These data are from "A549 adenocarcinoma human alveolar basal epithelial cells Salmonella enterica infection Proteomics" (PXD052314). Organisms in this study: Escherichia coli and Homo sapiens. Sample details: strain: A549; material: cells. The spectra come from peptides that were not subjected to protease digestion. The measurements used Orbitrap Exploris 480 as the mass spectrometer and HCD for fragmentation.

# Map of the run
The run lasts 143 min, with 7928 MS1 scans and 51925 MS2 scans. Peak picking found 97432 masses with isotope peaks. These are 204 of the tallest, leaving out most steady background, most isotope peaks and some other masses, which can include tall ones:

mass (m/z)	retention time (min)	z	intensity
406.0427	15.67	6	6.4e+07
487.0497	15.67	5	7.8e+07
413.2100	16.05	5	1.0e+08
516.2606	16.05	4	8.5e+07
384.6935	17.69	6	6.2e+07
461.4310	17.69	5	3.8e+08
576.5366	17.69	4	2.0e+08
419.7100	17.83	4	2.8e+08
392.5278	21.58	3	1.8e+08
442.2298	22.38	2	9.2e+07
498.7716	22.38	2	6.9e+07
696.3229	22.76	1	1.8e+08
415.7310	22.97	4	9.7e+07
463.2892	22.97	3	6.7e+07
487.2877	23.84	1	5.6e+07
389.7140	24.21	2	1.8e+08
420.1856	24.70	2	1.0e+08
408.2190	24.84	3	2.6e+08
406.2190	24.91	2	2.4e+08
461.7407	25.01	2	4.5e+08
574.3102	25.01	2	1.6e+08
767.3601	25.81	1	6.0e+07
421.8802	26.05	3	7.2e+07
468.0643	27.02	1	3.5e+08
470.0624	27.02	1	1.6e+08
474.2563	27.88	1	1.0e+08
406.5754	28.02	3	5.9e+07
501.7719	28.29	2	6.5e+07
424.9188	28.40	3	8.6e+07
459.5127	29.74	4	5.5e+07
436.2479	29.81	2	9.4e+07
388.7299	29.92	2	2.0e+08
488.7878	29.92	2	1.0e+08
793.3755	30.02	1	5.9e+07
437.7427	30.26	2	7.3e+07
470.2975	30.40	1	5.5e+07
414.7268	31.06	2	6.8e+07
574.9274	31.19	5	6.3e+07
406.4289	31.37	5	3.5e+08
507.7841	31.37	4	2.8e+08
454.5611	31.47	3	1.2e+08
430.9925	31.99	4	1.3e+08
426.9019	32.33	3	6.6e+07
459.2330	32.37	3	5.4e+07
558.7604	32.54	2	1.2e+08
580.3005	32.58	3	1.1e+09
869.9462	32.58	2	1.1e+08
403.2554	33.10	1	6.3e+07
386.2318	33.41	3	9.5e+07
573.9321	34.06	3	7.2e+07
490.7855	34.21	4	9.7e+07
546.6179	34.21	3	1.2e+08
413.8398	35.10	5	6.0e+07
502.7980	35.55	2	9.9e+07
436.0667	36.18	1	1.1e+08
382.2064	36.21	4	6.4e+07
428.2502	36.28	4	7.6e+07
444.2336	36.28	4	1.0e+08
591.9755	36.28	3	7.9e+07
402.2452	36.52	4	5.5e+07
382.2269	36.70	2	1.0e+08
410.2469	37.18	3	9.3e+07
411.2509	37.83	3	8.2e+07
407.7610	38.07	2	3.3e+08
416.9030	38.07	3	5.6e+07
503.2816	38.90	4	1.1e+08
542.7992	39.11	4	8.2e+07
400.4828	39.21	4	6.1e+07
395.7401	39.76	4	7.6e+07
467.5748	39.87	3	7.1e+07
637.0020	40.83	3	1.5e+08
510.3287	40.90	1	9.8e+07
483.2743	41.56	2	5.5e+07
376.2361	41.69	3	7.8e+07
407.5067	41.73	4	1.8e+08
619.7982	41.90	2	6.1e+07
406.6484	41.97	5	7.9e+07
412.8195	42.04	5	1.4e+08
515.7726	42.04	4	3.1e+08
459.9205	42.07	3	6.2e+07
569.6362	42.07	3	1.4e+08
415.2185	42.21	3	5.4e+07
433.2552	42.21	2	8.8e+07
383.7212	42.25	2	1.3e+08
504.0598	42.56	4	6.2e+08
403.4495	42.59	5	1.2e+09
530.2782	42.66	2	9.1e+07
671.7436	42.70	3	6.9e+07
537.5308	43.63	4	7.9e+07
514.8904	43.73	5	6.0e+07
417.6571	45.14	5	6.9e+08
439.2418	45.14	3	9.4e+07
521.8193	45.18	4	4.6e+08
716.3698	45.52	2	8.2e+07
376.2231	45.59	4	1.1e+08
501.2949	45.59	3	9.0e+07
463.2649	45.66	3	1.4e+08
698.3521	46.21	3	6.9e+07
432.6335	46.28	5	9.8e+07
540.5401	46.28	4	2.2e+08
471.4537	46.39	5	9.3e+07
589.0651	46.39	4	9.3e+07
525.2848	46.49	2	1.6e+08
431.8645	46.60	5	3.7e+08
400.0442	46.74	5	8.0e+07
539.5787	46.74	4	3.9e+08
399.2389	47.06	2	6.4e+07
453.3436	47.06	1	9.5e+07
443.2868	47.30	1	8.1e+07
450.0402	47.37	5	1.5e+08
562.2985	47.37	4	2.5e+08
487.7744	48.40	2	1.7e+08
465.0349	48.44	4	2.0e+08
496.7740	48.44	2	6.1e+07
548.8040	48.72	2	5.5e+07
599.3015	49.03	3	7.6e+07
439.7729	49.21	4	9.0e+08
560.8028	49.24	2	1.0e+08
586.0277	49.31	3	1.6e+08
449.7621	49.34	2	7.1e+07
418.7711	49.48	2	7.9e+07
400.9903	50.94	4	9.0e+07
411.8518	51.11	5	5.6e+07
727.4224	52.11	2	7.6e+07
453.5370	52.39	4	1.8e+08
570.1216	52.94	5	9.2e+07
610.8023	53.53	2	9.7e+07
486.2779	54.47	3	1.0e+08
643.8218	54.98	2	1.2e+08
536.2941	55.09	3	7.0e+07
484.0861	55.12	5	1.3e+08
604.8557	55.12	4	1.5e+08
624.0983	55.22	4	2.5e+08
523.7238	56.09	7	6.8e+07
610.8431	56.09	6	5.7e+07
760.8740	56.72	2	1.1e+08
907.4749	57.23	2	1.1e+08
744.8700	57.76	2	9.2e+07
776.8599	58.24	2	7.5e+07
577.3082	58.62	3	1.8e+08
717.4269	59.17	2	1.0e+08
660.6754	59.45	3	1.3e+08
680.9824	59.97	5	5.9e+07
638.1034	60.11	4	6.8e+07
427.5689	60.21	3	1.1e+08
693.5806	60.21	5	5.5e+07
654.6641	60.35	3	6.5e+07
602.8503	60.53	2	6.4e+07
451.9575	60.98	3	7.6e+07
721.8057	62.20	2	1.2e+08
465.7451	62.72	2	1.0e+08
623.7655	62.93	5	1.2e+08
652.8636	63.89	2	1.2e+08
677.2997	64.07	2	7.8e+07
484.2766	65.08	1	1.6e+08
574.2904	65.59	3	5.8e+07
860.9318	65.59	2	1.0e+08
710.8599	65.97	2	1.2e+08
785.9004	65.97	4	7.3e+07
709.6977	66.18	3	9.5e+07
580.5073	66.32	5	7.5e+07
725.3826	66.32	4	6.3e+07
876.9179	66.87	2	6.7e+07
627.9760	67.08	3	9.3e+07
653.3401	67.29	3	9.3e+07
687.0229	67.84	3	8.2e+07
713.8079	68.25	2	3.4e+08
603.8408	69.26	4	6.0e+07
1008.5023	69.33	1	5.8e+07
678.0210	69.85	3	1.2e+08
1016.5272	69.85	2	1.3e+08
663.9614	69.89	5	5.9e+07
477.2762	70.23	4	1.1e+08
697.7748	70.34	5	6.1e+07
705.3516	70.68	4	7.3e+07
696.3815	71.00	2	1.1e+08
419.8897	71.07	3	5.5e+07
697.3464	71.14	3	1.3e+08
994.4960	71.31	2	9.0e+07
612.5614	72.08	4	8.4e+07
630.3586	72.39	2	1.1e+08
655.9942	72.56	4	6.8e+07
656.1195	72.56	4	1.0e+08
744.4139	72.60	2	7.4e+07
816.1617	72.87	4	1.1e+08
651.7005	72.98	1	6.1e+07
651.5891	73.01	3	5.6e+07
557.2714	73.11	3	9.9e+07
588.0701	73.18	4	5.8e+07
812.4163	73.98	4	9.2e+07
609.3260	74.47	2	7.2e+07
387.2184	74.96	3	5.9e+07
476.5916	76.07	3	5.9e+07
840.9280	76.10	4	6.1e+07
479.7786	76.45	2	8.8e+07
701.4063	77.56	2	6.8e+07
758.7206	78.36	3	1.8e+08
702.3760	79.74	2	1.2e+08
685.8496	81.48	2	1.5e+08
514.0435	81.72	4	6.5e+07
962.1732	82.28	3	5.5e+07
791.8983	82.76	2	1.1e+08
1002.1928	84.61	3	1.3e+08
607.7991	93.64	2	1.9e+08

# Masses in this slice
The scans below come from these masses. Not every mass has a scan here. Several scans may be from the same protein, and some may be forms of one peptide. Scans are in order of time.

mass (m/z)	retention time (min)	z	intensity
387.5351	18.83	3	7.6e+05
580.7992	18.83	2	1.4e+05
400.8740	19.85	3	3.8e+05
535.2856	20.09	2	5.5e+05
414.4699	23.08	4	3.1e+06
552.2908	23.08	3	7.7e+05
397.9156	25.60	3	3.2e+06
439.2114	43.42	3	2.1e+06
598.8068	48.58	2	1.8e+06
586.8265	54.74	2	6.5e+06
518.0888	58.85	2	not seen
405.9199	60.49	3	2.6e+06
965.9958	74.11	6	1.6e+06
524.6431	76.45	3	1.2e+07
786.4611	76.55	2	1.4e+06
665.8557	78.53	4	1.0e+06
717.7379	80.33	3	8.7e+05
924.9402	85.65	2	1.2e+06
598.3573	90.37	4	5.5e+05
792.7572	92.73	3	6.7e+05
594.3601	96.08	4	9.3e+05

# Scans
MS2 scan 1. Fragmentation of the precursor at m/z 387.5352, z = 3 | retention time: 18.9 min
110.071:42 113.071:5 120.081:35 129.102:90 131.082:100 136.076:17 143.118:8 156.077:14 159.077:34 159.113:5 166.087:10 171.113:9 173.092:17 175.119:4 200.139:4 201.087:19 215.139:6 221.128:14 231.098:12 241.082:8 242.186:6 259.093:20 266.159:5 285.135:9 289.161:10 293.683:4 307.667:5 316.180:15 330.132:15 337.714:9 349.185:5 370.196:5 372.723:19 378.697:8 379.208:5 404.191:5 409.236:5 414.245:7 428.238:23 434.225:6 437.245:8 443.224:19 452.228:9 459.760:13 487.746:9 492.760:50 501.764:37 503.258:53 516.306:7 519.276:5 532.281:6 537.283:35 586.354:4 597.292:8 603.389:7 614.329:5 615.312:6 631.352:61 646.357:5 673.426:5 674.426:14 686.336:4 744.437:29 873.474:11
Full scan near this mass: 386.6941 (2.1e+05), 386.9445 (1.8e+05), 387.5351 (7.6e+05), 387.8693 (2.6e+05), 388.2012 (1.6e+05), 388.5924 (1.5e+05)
Best match: SAEEIKDNRV (0.99)
From: Copine-3 (CPNE3, O75131)
Ion assignments:
m/z 131.082: a2
m/z 159.077: b2
m/z 173.092: int(AE-CO)
m/z 201.087: int(AE)
m/z 231.098: int(EE-CO)
m/z 241.082: int(EE-H2O)
m/z 242.186: int(IK)
m/z 259.093: int(EE)
m/z 307.667: y5-NH3^2
m/z 316.180: y5^2
m/z 330.132: int(AEE)
m/z 372.723: y6^2
m/z 428.238: y7-H2O^2
m/z 437.245: y7^2
m/z 492.760: y8-H2O^2
m/z 501.764: y8^2
m/z 503.258: y4
m/z 537.283: y9^2
m/z 614.329: y5-NH3
m/z 631.352: y5
m/z 744.437: y6
m/z 873.474: y7

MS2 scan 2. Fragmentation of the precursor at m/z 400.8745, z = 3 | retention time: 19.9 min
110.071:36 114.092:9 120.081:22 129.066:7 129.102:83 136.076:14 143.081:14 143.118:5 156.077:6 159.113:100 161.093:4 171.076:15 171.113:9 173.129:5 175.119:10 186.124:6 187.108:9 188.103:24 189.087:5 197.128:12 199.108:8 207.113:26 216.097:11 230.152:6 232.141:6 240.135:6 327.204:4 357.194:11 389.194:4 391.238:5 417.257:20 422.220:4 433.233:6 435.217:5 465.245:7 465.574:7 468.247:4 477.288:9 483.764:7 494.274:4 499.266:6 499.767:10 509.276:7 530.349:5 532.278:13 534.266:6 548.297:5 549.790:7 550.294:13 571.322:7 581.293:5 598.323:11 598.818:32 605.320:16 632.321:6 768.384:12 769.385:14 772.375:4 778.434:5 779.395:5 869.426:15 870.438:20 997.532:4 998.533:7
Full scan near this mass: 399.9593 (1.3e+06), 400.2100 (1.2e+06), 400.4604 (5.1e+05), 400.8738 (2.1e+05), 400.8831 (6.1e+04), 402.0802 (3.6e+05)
Best match: GAPGPVTSTTAEL (0.50)
From: Kelch repeat and BTB domain-containing protein 13 (KBTBD13, C9JR72), if the peptide is right
Ion assignments:
m/z 114.092: y1-H2O
m/z 129.066: b2
m/z 433.233: y4
m/z 534.266: y5
m/z 768.384: b9
m/z 869.426: b10

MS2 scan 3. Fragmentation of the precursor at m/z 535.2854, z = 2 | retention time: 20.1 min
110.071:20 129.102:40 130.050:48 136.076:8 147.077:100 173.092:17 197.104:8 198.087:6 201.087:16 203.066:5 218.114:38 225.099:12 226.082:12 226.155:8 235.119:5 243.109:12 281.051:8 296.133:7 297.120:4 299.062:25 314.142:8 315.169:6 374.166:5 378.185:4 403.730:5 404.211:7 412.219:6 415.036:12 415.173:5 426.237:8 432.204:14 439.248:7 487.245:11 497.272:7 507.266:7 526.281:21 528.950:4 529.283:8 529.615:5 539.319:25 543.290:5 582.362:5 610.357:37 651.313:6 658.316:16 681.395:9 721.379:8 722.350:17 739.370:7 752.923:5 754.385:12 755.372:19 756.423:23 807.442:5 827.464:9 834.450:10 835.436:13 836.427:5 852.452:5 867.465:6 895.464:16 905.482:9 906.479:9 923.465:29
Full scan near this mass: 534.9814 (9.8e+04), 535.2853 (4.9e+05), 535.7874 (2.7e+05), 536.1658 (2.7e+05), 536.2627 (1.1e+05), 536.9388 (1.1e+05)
Best match: QNAPKEALAQ (0.99)
From: Copine-3 (CPNE3, O75131)
Ion assignments:
m/z 130.050: y1-NH3
m/z 147.077: y1
m/z 201.087: y2-NH3
m/z 218.114: y2
m/z 225.099: b2-H2O
m/z 226.082: b2-NH3
m/z 226.155: int(PK)
m/z 243.109: b2
m/z 296.133: b3-H2O
m/z 297.120: b3-NH3
m/z 314.142: b3
m/z 426.237: int(APKE)
m/z 526.281: prec-H2O^2
m/z 539.319: int(PKEAL)
m/z 610.357: int(PKEALA)
m/z 651.313: b6-NH3
m/z 722.350: b7-NH3
m/z 739.370: b7
m/z 756.423: y7
m/z 827.464: y8
m/z 834.450: b8-H2O
m/z 835.436: b8-NH3
m/z 852.452: b8
m/z 905.482: b9-H2O
m/z 906.479: b9-NH3
Further peaks fit a co-eluting peptide: SDLARDPPAQ (2+), giving b2 203.066, y3 315.169, y4 412.219, b5 543.290, b6 658.316, y7 754.385, b7 755.372, y8 867.465

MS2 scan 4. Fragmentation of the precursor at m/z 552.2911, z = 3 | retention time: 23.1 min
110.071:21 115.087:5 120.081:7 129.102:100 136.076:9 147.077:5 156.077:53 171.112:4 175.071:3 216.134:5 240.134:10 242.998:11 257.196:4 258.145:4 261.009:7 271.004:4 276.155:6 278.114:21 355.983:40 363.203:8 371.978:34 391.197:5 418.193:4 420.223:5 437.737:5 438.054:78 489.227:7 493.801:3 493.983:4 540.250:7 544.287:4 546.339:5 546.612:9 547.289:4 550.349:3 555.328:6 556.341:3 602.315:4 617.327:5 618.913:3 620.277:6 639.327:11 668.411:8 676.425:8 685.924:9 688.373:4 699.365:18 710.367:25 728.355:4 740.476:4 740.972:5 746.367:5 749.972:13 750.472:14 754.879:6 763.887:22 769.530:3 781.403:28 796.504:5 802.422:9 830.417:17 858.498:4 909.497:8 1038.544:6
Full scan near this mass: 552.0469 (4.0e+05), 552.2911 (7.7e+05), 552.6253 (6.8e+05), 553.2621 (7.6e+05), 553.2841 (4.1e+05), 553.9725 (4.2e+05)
Best match: KEGSSKEKAAVFRSM (0.99)
From: Aminoacyl tRNA synthase complex-interacting multifunctional protein 2 (AIMP2, Q13155)
Ion assignments:
m/z 120.081: Imm-F
m/z 240.134: b2-H2O
m/z 258.145: b2
m/z 437.737: b8^2
m/z 489.227: b5
m/z 546.612: prec-NH3^3
m/z 617.327: b6
m/z 639.327: y5
m/z 699.365: y13^2
m/z 710.367: y6
m/z 728.355: b7-H2O
m/z 746.367: b7
m/z 754.879: y14-H2O^2
m/z 763.887: y14^2
m/z 781.403: y7
m/z 909.497: y8
m/z 1038.544: y9

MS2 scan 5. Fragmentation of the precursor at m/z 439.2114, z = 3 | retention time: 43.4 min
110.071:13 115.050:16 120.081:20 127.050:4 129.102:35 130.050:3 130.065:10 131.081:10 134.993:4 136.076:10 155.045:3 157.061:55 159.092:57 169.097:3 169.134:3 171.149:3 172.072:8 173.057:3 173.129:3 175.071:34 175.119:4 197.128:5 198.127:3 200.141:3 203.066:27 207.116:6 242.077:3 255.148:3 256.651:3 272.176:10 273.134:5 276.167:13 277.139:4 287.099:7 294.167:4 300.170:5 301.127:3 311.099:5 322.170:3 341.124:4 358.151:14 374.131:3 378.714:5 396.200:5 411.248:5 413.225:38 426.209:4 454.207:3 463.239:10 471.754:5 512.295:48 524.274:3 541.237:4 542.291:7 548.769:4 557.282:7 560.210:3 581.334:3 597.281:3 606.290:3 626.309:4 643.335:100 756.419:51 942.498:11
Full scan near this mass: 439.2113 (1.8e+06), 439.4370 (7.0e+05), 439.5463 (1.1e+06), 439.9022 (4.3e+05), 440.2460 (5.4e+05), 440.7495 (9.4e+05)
Best match: SDGNWLMVHRT (0.99)
From: Copine-3 (CPNE3, O75131)
Ion assignments:
m/z 110.071: Imm-H
m/z 159.092: Imm-W
m/z 172.072: int(GN)
m/z 173.057: int(DG)
m/z 175.071: a2
m/z 203.066: b2
m/z 207.116: y3^2
m/z 242.077: b3-H2O
m/z 256.651: y4^2
m/z 272.176: int(WL-CO)
m/z 273.134: int(NW-CO)
m/z 276.167: y2
m/z 287.099: int(DGN)
m/z 294.167: int(HR)
m/z 300.170: int(WL)
m/z 301.127: int(NW)
m/z 322.170: y5^2
m/z 358.151: int(GNW)
m/z 374.131: b4
m/z 378.714: y6^2
m/z 396.200: y3-NH3
m/z 413.225: y3
m/z 463.239: y7-NH3^2
m/z 471.754: y7^2
m/z 512.295: y4
m/z 524.274: int(MVHR)
m/z 548.769: y9-NH3^2
m/z 557.282: y9^2
m/z 560.210: b5
m/z 606.290: y10-NH3^2
m/z 626.309: y5-NH3
m/z 643.335: y5
m/z 756.419: y6
m/z 942.498: y7

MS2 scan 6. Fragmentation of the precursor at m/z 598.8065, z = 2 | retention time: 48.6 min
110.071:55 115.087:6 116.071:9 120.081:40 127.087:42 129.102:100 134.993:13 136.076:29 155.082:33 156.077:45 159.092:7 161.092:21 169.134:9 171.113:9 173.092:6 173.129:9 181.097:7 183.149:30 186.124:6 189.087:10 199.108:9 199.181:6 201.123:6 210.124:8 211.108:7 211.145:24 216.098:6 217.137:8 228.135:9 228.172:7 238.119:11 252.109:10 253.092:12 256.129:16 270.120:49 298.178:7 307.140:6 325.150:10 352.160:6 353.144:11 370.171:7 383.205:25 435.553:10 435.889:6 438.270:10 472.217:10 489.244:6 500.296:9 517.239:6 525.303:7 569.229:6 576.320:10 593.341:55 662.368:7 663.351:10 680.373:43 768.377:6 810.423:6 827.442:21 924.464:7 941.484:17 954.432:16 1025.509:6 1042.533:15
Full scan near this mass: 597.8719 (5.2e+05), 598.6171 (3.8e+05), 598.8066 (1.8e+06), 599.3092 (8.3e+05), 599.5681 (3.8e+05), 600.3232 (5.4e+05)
Best match: GPTNFSPIINH (0.99)
From: Copine-3 (CPNE3, O75131)
Ion assignments:
m/z 110.071: Imm-H
m/z 120.081: Imm-F
m/z 127.087: a2
m/z 155.082: b2
m/z 156.077: y1
m/z 171.113: int(PT-CO)
m/z 181.097: int(PT-H2O)
m/z 183.149: int(PI-CO)
m/z 199.108: int(PT)
m/z 211.145: int(PI)
m/z 216.098: int(TN)
m/z 228.135: a3
m/z 238.119: b3-H2O
m/z 252.109: y2-H2O
m/z 253.092: y2-NH3
m/z 256.129: b3
m/z 270.120: y2
m/z 298.178: int(SPI)
m/z 352.160: b4-H2O
m/z 353.144: b4-NH3
m/z 370.171: b4
m/z 383.205: y3
m/z 438.270: int(PIIN)
m/z 489.244: a5
m/z 517.239: b5
m/z 576.320: y5-NH3
m/z 593.341: y5
m/z 662.368: y6-H2O
m/z 663.351: y6-NH3
m/z 680.373: y6
m/z 827.442: y7
m/z 924.464: y8-NH3
m/z 941.484: y8
m/z 1025.509: y9-NH3
m/z 1042.533: y9

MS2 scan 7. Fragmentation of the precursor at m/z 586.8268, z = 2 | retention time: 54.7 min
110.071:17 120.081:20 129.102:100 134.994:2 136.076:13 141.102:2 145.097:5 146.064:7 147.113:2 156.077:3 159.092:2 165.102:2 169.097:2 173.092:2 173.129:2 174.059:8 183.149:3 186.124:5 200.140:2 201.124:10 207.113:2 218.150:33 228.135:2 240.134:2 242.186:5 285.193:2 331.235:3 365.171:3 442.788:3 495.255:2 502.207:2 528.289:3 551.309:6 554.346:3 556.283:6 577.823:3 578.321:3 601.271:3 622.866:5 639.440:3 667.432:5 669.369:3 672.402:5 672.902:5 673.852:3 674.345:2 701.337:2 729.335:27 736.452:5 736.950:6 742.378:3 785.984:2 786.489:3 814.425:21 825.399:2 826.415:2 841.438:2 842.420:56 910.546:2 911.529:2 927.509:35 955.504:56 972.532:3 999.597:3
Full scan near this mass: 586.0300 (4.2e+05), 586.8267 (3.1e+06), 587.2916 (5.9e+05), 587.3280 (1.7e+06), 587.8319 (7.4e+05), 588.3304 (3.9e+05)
Best match: (ac)-MDGRVQLIKA (0.99)
From: Retrotransposon Gag-like protein 8C (RTL8C, A6ZKI3)
Ion assignments:
m/z 146.064: a1
m/z 174.059: b1
m/z 200.140: y2-H2O
m/z 201.124: y2-NH3
m/z 218.150: y2
m/z 228.135: int(VQ)
m/z 242.186: int(IK)
m/z 331.235: y3
m/z 365.171: b6^2
m/z 442.788: y8^2
m/z 502.207: b4
m/z 577.823: prec-H2O^2
m/z 578.321: prec-H2O^2+i
m/z 601.271: b5
m/z 701.337: a6
m/z 729.335: b6
m/z 814.425: a7
m/z 825.399: b7-NH3
m/z 842.420: b7
m/z 927.509: a8
m/z 955.504: b8
m/z 999.597: y9

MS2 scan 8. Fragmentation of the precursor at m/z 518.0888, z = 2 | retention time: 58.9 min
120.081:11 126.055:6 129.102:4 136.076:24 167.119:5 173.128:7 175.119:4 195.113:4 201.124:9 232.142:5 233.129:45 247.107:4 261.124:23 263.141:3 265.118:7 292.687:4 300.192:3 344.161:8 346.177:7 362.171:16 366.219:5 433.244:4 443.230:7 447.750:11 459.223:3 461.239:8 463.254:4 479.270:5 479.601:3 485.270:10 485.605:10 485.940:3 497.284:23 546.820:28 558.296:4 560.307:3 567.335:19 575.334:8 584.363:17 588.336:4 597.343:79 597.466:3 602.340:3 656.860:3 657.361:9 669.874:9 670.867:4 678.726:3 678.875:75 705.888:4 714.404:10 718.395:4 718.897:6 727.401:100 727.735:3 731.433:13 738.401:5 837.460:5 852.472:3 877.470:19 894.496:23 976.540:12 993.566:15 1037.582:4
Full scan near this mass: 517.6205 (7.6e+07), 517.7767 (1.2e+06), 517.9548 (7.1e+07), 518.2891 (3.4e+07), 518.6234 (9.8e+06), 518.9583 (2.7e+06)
Best match: not identified

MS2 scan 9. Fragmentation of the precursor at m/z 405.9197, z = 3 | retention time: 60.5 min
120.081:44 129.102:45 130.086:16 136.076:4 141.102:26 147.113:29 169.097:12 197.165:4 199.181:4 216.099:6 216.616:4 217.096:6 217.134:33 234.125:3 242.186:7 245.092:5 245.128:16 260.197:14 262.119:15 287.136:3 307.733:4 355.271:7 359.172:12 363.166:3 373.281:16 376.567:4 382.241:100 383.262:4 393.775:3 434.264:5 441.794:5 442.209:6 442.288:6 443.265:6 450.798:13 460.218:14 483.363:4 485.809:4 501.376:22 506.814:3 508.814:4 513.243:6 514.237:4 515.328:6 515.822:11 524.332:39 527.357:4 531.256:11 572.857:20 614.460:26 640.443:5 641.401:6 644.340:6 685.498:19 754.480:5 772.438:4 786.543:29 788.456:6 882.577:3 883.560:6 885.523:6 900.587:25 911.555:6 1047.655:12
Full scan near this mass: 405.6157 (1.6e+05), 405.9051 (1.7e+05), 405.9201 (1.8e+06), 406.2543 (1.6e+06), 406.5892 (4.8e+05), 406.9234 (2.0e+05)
Best match: APFNTALKLLK (0.99)
From: Aminoacyl tRNA synthase complex-interacting multifunctional protein 2 (AIMP2, Q13155)
Ion assignments:
m/z 120.081: Imm-F
m/z 129.102: y1-H2O
m/z 130.086: y1-NH3
m/z 141.102: a2
m/z 147.113: y1
m/z 169.097: b2
m/z 216.099: int(NT)
m/z 217.134: int(PF-CO)
m/z 234.125: int(FN-CO)
m/z 242.186: y2-H2O
m/z 245.128: int(PF)
m/z 260.197: y2
m/z 262.119: int(FN)
m/z 287.136: int(NTA)
m/z 307.733: y5^2
m/z 355.271: y3-H2O
m/z 359.172: int(PFN)
m/z 363.166: int(FNT)
m/z 373.281: y3
m/z 382.241: y10^3
m/z 393.775: y7^2
m/z 441.794: y8-H2O^2
m/z 442.288: y8-NH3^2
m/z 450.798: y8^2
m/z 460.218: int(PFNT)
m/z 483.363: y4-H2O
m/z 501.376: y4
m/z 513.243: b5-H2O
m/z 515.328: y9-H2O^2
m/z 515.822: y9-NH3^2
m/z 524.332: y9^2
m/z 531.256: b5
m/z 572.857: y10^2
m/z 614.460: y5
m/z 644.340: int(PFNTAL)
m/z 685.498: y6
m/z 786.543: y7
m/z 882.577: y8-H2O
m/z 883.560: y8-NH3
m/z 900.587: y8
m/z 1047.655: y9

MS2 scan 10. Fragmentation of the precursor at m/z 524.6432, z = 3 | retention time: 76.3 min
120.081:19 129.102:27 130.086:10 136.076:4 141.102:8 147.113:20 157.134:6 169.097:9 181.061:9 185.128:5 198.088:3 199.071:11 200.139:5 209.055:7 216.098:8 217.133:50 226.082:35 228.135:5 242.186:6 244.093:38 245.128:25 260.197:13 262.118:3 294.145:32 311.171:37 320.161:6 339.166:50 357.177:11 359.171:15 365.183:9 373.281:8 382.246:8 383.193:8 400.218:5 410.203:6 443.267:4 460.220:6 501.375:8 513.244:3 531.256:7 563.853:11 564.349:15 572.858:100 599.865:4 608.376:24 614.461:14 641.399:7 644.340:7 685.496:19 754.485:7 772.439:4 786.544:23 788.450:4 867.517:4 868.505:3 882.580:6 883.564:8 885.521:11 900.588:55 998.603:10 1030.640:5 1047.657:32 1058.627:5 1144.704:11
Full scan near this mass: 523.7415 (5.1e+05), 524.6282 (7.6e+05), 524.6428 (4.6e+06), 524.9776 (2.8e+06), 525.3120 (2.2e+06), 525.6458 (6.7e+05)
Relative to scan 9, this peptide measures about 356.17 Da heavier. The peaks in common include that scan's y3, y4, y5, y6, y7, y8, y9 and y10^2.
Best match: ENLAPFNTALKLLK (0.99)
From: Aminoacyl tRNA synthase complex-interacting multifunctional protein 2 (AIMP2, Q13155)
Ion assignments:
m/z 120.081: Imm-F
m/z 129.102: y1-H2O
m/z 130.086: y1-NH3
m/z 141.102: int(AP-CO)
m/z 147.113: y1
m/z 157.134: int(LA-CO)
m/z 169.097: int(AP)
m/z 185.128: int(LA)
m/z 200.139: int(NL-CO)
m/z 216.098: a2
m/z 217.133: int(PF-CO)
m/z 226.082: b2-H2O
m/z 228.135: int(NL)
m/z 242.186: y2-H2O
m/z 244.093: b2
m/z 245.128: int(PF)
m/z 260.197: y2
m/z 262.118: int(FN)
m/z 339.166: b3-H2O
m/z 357.177: b3
m/z 359.171: int(PFN)
m/z 373.281: y3
m/z 400.218: int(NTAL)
m/z 410.203: b4-H2O
m/z 460.220: int(PFNT)
m/z 501.375: y4
m/z 531.256: int(PFNTA)
m/z 563.853: y10-H2O^2
m/z 564.349: y10-NH3^2
m/z 572.858: y10^2
m/z 599.865: y11-NH3^2
m/z 608.376: y11^2
m/z 614.461: y5
m/z 644.340: int(PFNTAL)
m/z 685.496: y6
m/z 786.544: y7
m/z 882.580: y8-H2O
m/z 883.564: y8-NH3
m/z 900.588: y8
m/z 1047.657: y9
m/z 1144.704: y10

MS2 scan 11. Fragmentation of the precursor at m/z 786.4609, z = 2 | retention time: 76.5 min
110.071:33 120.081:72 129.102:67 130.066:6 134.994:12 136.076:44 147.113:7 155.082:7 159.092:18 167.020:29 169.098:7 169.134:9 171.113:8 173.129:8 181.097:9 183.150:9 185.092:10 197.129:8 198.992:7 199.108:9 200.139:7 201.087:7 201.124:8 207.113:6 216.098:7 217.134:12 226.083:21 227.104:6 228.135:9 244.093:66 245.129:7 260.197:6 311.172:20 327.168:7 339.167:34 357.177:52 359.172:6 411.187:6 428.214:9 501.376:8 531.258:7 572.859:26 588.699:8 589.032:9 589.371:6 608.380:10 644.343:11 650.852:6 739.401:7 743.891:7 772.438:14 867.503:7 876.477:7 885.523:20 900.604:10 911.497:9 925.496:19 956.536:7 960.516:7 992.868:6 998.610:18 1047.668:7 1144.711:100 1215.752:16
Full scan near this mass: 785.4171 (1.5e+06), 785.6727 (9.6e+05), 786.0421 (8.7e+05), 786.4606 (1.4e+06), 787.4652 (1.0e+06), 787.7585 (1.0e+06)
The same neutral mass as scan 10, in a different charge state and at about the same time. Shared peaks include scan 10's b3, y1, y2, y4, y9, y10, y10^2 and y11^2.
Best match: ENLAPFNTALKLLK (0.99)
From: Aminoacyl tRNA synthase complex-interacting multifunctional protein 2 (AIMP2, Q13155)
Ion assignments:
m/z 120.081: Imm-F
m/z 129.102: y1-H2O
m/z 147.113: y1
m/z 169.098: int(AP)
m/z 200.139: int(NL-CO)
m/z 216.098: a2
m/z 217.134: int(PF-CO)
m/z 226.083: b2-H2O
m/z 228.135: int(NL)
m/z 244.093: b2
m/z 245.129: int(PF)
m/z 260.197: y2
m/z 339.167: b3-H2O
m/z 357.177: b3
m/z 359.172: int(PFN)
m/z 411.187: b4-NH3
m/z 428.214: b4
m/z 501.376: y4
m/z 531.258: int(PFNTA)
m/z 572.859: y10^2
m/z 608.380: y11^2
m/z 644.343: int(PFNTAL)
m/z 1047.668: y9
m/z 1144.711: y10
m/z 1215.752: y11

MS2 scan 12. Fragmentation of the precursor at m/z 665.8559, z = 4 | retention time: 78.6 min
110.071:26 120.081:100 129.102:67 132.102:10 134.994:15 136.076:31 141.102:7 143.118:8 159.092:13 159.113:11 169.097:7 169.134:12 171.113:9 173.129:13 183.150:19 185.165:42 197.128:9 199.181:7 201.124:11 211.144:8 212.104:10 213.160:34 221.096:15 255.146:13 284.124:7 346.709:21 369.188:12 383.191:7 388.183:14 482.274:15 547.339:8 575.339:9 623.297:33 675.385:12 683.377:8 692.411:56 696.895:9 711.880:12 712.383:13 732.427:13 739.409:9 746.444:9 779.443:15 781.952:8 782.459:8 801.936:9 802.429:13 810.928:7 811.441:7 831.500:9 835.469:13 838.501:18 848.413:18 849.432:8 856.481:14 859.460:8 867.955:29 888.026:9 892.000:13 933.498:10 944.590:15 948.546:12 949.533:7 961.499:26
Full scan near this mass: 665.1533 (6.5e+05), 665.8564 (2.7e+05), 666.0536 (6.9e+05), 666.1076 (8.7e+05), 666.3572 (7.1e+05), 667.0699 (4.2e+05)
Best match: YRSCLPQIKLYGPTNFSPIINHV (0.99)
From: Copine-3 (CPNE3, O75131)
Ion assignments:
m/z 110.071: Imm-H
m/z 120.081: Imm-F
m/z 136.076: Imm-Y
m/z 183.150: int(LP-CO)
m/z 211.144: int(LP)
m/z 255.146: y2
m/z 346.709: y6^2
m/z 369.188: y3
m/z 482.274: y4
m/z 623.297: b5
m/z 675.385: y6-NH3
m/z 683.377: b11^2
m/z 692.411: y6
m/z 711.880: b12^2
m/z 712.383: b12^2+i
m/z 779.443: y7
m/z 801.936: b14-H2O^2
m/z 802.429: b14-NH3^2
m/z 810.928: b14^2
m/z 848.413: b7
m/z 867.955: b15^2
m/z 933.498: a8
m/z 961.499: b8

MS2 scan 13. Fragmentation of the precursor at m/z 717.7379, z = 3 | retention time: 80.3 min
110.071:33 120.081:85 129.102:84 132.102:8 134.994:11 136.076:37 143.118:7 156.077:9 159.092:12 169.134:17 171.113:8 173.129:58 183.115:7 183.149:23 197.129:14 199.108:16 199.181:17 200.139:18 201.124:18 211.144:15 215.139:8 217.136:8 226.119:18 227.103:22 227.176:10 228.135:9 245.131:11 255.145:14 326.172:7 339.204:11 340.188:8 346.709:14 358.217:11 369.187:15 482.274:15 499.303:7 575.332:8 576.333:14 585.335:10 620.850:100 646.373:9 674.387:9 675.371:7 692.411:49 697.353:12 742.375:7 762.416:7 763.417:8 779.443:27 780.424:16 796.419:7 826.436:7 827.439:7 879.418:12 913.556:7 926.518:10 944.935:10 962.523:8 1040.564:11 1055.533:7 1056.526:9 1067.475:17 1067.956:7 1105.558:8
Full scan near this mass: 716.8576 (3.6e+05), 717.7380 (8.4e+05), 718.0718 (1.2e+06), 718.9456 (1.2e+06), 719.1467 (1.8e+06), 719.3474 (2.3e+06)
Compared with scan 12, this peptide measures about 509.20 Da lighter. Shared peaks include that scan's y2, y3, y4, y6, y6^2 and y7. Shifted by that mass: scan 12's b7 to 339.204 (b3 here).
Best match: LPQIKLYGPTNFSPIINHV (0.99)
From: Copine-3 (CPNE3, O75131)
Ion assignments:
m/z 110.071: Imm-H
m/z 120.081: Imm-F
m/z 136.076: Imm-Y
m/z 183.149: a2
m/z 211.144: b2
m/z 255.145: y2
m/z 339.204: b3
m/z 346.709: y6^2
m/z 369.187: y3
m/z 482.274: y4
m/z 575.332: int(PIINH)
m/z 692.411: y6
m/z 762.416: y7-NH3
m/z 779.443: y7
m/z 913.556: b8
m/z 926.518: y8
m/z 962.523: y17-NH3^2
m/z 1040.564: y9

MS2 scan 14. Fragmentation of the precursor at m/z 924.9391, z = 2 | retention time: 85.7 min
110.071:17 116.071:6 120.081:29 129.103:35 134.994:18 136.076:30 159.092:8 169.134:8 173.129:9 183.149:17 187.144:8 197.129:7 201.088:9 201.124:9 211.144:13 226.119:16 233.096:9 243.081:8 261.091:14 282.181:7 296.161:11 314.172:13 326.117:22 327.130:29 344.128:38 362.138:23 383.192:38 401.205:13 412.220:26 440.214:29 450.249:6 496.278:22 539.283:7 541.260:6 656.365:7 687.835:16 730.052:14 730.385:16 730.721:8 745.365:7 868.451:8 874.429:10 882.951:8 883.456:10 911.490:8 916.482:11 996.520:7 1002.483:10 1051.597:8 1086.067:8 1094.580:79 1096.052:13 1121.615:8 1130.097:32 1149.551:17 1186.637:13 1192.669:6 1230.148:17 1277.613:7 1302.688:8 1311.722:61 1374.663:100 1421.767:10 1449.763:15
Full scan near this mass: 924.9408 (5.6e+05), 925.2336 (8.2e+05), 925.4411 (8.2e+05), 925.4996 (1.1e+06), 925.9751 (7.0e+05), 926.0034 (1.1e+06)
Best match: EMTIPQFQNFYRQF (0.99)
From: COMM domain-containing protein 6 (COMMD6, Q7Z4G1)
Ion assignments:
m/z 120.081: Imm-F
m/z 136.076: Imm-Y
m/z 233.096: a2
m/z 243.081: b2-H2O
m/z 261.091: b2
m/z 344.128: b3-H2O
m/z 362.138: b3
m/z 450.249: y3
m/z 687.835: y10^2
m/z 874.429: y6
m/z 1002.483: y7
m/z 1149.551: y8
m/z 1277.613: y9
m/z 1374.663: y10

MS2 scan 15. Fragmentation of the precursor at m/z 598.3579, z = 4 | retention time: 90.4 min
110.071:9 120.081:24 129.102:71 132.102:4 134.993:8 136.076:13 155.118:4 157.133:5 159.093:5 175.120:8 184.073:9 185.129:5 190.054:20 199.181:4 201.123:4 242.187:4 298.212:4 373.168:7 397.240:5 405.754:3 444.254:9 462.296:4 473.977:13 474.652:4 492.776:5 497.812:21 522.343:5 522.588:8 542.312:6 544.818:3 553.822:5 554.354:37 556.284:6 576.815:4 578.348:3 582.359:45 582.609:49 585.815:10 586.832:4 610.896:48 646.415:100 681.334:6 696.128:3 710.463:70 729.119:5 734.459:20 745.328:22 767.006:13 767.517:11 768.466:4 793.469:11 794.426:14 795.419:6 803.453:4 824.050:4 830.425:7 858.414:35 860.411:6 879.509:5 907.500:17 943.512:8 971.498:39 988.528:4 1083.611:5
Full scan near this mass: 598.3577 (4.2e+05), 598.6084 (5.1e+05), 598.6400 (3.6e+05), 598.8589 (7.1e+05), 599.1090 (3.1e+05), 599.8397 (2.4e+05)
Best match: (ac)-M(ox)DGRVQLIKALLALPIRPATR (0.99)
From: Retrotransposon Gag-like protein 8C (RTL8C, A6ZKI3)
Ion assignments:
m/z 157.133: int(AL-CO)
m/z 175.120: y1
m/z 185.129: int(AL)
m/z 190.054: b1
m/z 242.187: int(IK)
m/z 298.212: int(ALL)
m/z 373.168: b6^2
m/z 397.240: y7-NH3^2
m/z 405.754: y7^2
m/z 444.254: y4
m/z 462.296: y8^2
m/z 473.977: y13^3
m/z 497.812: y9^2
m/z 522.343: y19^4
m/z 554.354: y10^2
m/z 576.815: b10-H2O^2
m/z 582.359: prec-CH4SO^4
m/z 582.609: prec-CH4SO^4+i
m/z 585.815: b10^2
m/z 610.896: y11^2
m/z 646.415: y12^2
m/z 681.334: b6-CH4SO
m/z 710.463: y13^2
m/z 734.459: y20^3
m/z 745.328: b6
m/z 767.006: y14^2
m/z 793.469: y7-NH3
m/z 830.425: a7
m/z 858.414: b7
m/z 907.500: b8-CH4SO
m/z 971.498: b8

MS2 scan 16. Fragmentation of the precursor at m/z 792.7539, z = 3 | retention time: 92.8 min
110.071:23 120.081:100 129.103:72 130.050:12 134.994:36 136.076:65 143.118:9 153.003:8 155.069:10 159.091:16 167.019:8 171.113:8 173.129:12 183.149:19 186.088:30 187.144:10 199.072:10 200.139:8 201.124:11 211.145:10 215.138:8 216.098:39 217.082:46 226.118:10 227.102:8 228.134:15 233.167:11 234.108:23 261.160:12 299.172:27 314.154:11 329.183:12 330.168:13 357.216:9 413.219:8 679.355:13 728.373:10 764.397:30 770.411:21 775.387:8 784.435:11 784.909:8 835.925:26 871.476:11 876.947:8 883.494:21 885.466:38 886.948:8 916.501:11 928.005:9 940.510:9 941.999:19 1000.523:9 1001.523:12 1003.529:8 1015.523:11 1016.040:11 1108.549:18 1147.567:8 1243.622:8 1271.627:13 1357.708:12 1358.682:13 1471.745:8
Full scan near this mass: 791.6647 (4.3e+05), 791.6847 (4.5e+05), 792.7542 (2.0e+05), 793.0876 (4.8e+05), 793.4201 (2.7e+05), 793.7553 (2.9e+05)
Best match: ANLLDKDIGSKSDPLCVLFLNT (0.99)
From: Copine-3 (CPNE3, O75131)
Ion assignments:
m/z 120.081: Imm-F
m/z 143.118: int(IG-CO)
m/z 171.113: int(IG)
m/z 183.149: int(PL-CO)
m/z 186.088: b2
m/z 200.139: int(NL-CO)
m/z 211.145: int(PL)
m/z 216.098: y2-H2O
m/z 217.082: y2-NH3
m/z 228.134: int(NL)
m/z 233.167: int(LF-CO)
m/z 234.108: y2
m/z 261.160: int(LF)
m/z 299.172: b3
m/z 314.154: int(PLC)
m/z 329.183: y3-H2O
m/z 330.168: y3-NH3
m/z 357.216: int(LDK)
m/z 679.355: b13^2
m/z 770.411: b7
m/z 784.435: b15^2
m/z 835.925: b16^2
m/z 876.947: b17-NH3^2
m/z 883.494: b8
m/z 885.466: b17^2
m/z 916.501: y17-H2O^2
m/z 940.510: b9
m/z 941.999: b18^2
m/z 1015.523: b19^2
m/z 1357.708: b13

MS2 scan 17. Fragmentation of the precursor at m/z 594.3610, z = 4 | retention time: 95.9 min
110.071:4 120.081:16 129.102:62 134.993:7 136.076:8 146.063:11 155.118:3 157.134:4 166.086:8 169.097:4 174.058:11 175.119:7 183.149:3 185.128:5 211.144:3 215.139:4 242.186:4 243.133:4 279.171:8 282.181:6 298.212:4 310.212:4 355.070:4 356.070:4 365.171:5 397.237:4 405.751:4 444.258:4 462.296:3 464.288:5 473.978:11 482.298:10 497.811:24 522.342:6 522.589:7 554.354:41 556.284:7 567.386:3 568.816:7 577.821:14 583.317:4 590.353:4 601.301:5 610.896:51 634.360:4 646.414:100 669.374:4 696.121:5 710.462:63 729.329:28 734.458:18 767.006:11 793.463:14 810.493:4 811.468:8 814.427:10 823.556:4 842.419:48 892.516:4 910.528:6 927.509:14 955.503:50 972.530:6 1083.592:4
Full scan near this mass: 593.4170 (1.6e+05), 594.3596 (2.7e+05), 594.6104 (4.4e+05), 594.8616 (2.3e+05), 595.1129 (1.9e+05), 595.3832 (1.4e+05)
Compared with scan 15, this peptide measures about 15.99 Da lighter. Recurring here: scan 15's y10^2, y11^2, y12^2, y13^2, y13^3, y14^2, y19^4 and y20^3. Moved by the same mass, divided by the ion's charge: that scan's b6 to 729.329, b6^2 to 365.171, b7 to 842.419, b8 to 955.503, b10^2 to 577.821.
Best match: (ac)-MDGRVQLIKALLALPIRPATR (0.99)
From: Retrotransposon Gag-like protein 8C (RTL8C, A6ZKI3)
Ion assignments:
m/z 146.063: a1
m/z 157.134: int(AL-CO)
m/z 169.097: int(PA)
m/z 174.058: b1
m/z 175.119: y1
m/z 183.149: int(LP-CO)
m/z 185.128: int(AL)
m/z 211.144: int(LP)
m/z 242.186: int(IK)
m/z 282.181: int(ALP)
m/z 298.212: int(ALL)
m/z 365.171: b6^2
m/z 397.237: y7-NH3^2
m/z 405.751: y7^2
m/z 444.258: y4
m/z 462.296: y8^2
m/z 473.978: y13^3
m/z 497.811: y9^2
m/z 522.342: y19^4
m/z 522.589: y19^4+i
m/z 554.354: y10^2
m/z 568.816: b10-H2O^2
m/z 577.821: b10^2
m/z 610.896: y11^2
m/z 634.360: b11^2
m/z 646.414: y12^2
m/z 696.121: y19^3
m/z 710.462: y13^2
m/z 729.329: b6
m/z 734.458: y20^3
m/z 767.006: y14^2
m/z 793.463: y7-NH3
m/z 810.493: y7
m/z 814.427: a7
m/z 842.419: b7
m/z 927.509: a8
m/z 955.503: b8
m/z 1083.592: b9

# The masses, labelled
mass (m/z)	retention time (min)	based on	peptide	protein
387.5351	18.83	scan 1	SAEEIKDNRV	CPNE3
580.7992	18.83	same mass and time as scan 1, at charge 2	SAEEIKDNRV	CPNE3
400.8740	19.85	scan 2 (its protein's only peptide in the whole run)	GAPGPVTSTTAEL (uncertain)	KBTBD13, if the peptide is right (rests on one peptide)
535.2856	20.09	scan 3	QNAPKEALAQ	CPNE3
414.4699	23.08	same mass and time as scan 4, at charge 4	KEGSSKEKAAVFRSM	AIMP2
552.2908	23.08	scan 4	KEGSSKEKAAVFRSM	AIMP2
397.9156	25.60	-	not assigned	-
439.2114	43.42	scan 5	SDGNWLMVHRT	CPNE3
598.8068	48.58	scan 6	GPTNFSPIINH	CPNE3
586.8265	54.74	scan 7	(ac)-MDGRVQLIKA	RTL8C
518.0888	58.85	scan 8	not assigned	-
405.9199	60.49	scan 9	APFNTALKLLK	AIMP2
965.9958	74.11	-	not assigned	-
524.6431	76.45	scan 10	ENLAPFNTALKLLK	AIMP2
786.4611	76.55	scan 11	ENLAPFNTALKLLK	AIMP2
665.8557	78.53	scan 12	YRSCLPQIKLYGPTNFSPIINHV	CPNE3
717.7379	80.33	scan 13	LPQIKLYGPTNFSPIINHV	CPNE3
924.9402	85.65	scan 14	EMTIPQFQNFYRQF	COMMD6
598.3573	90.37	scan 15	(ac)-M(ox)DGRVQLIKALLALPIRPATR	RTL8C
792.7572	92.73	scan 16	ANLLDKDIGSKSDPLCVLFLNT	CPNE3
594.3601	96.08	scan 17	(ac)-MDGRVQLIKALLALPIRPATR	RTL8C

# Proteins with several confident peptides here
- Scans 1, 3, 5, 6, 12, 13 and 16: 7 peptides of Copine-3 (CPNE3, O75131). These scans cover residues 16-37, 131-140, 170-180, 382-404 and 496-505 of its 537 residues.
- Scans 4, 9, 10 and 11: 3 peptides of Aminoacyl tRNA synthase complex-interacting multifunctional protein 2 (AIMP2, Q13155). These scans cover residues 245-259 and 307-320 of its 320 residues.
- Scans 7, 15 and 17: 2 peptides of Retrotransposon Gag-like protein 8C (RTL8C, A6ZKI3). These scans cover residues 1-21 of its 113 residues.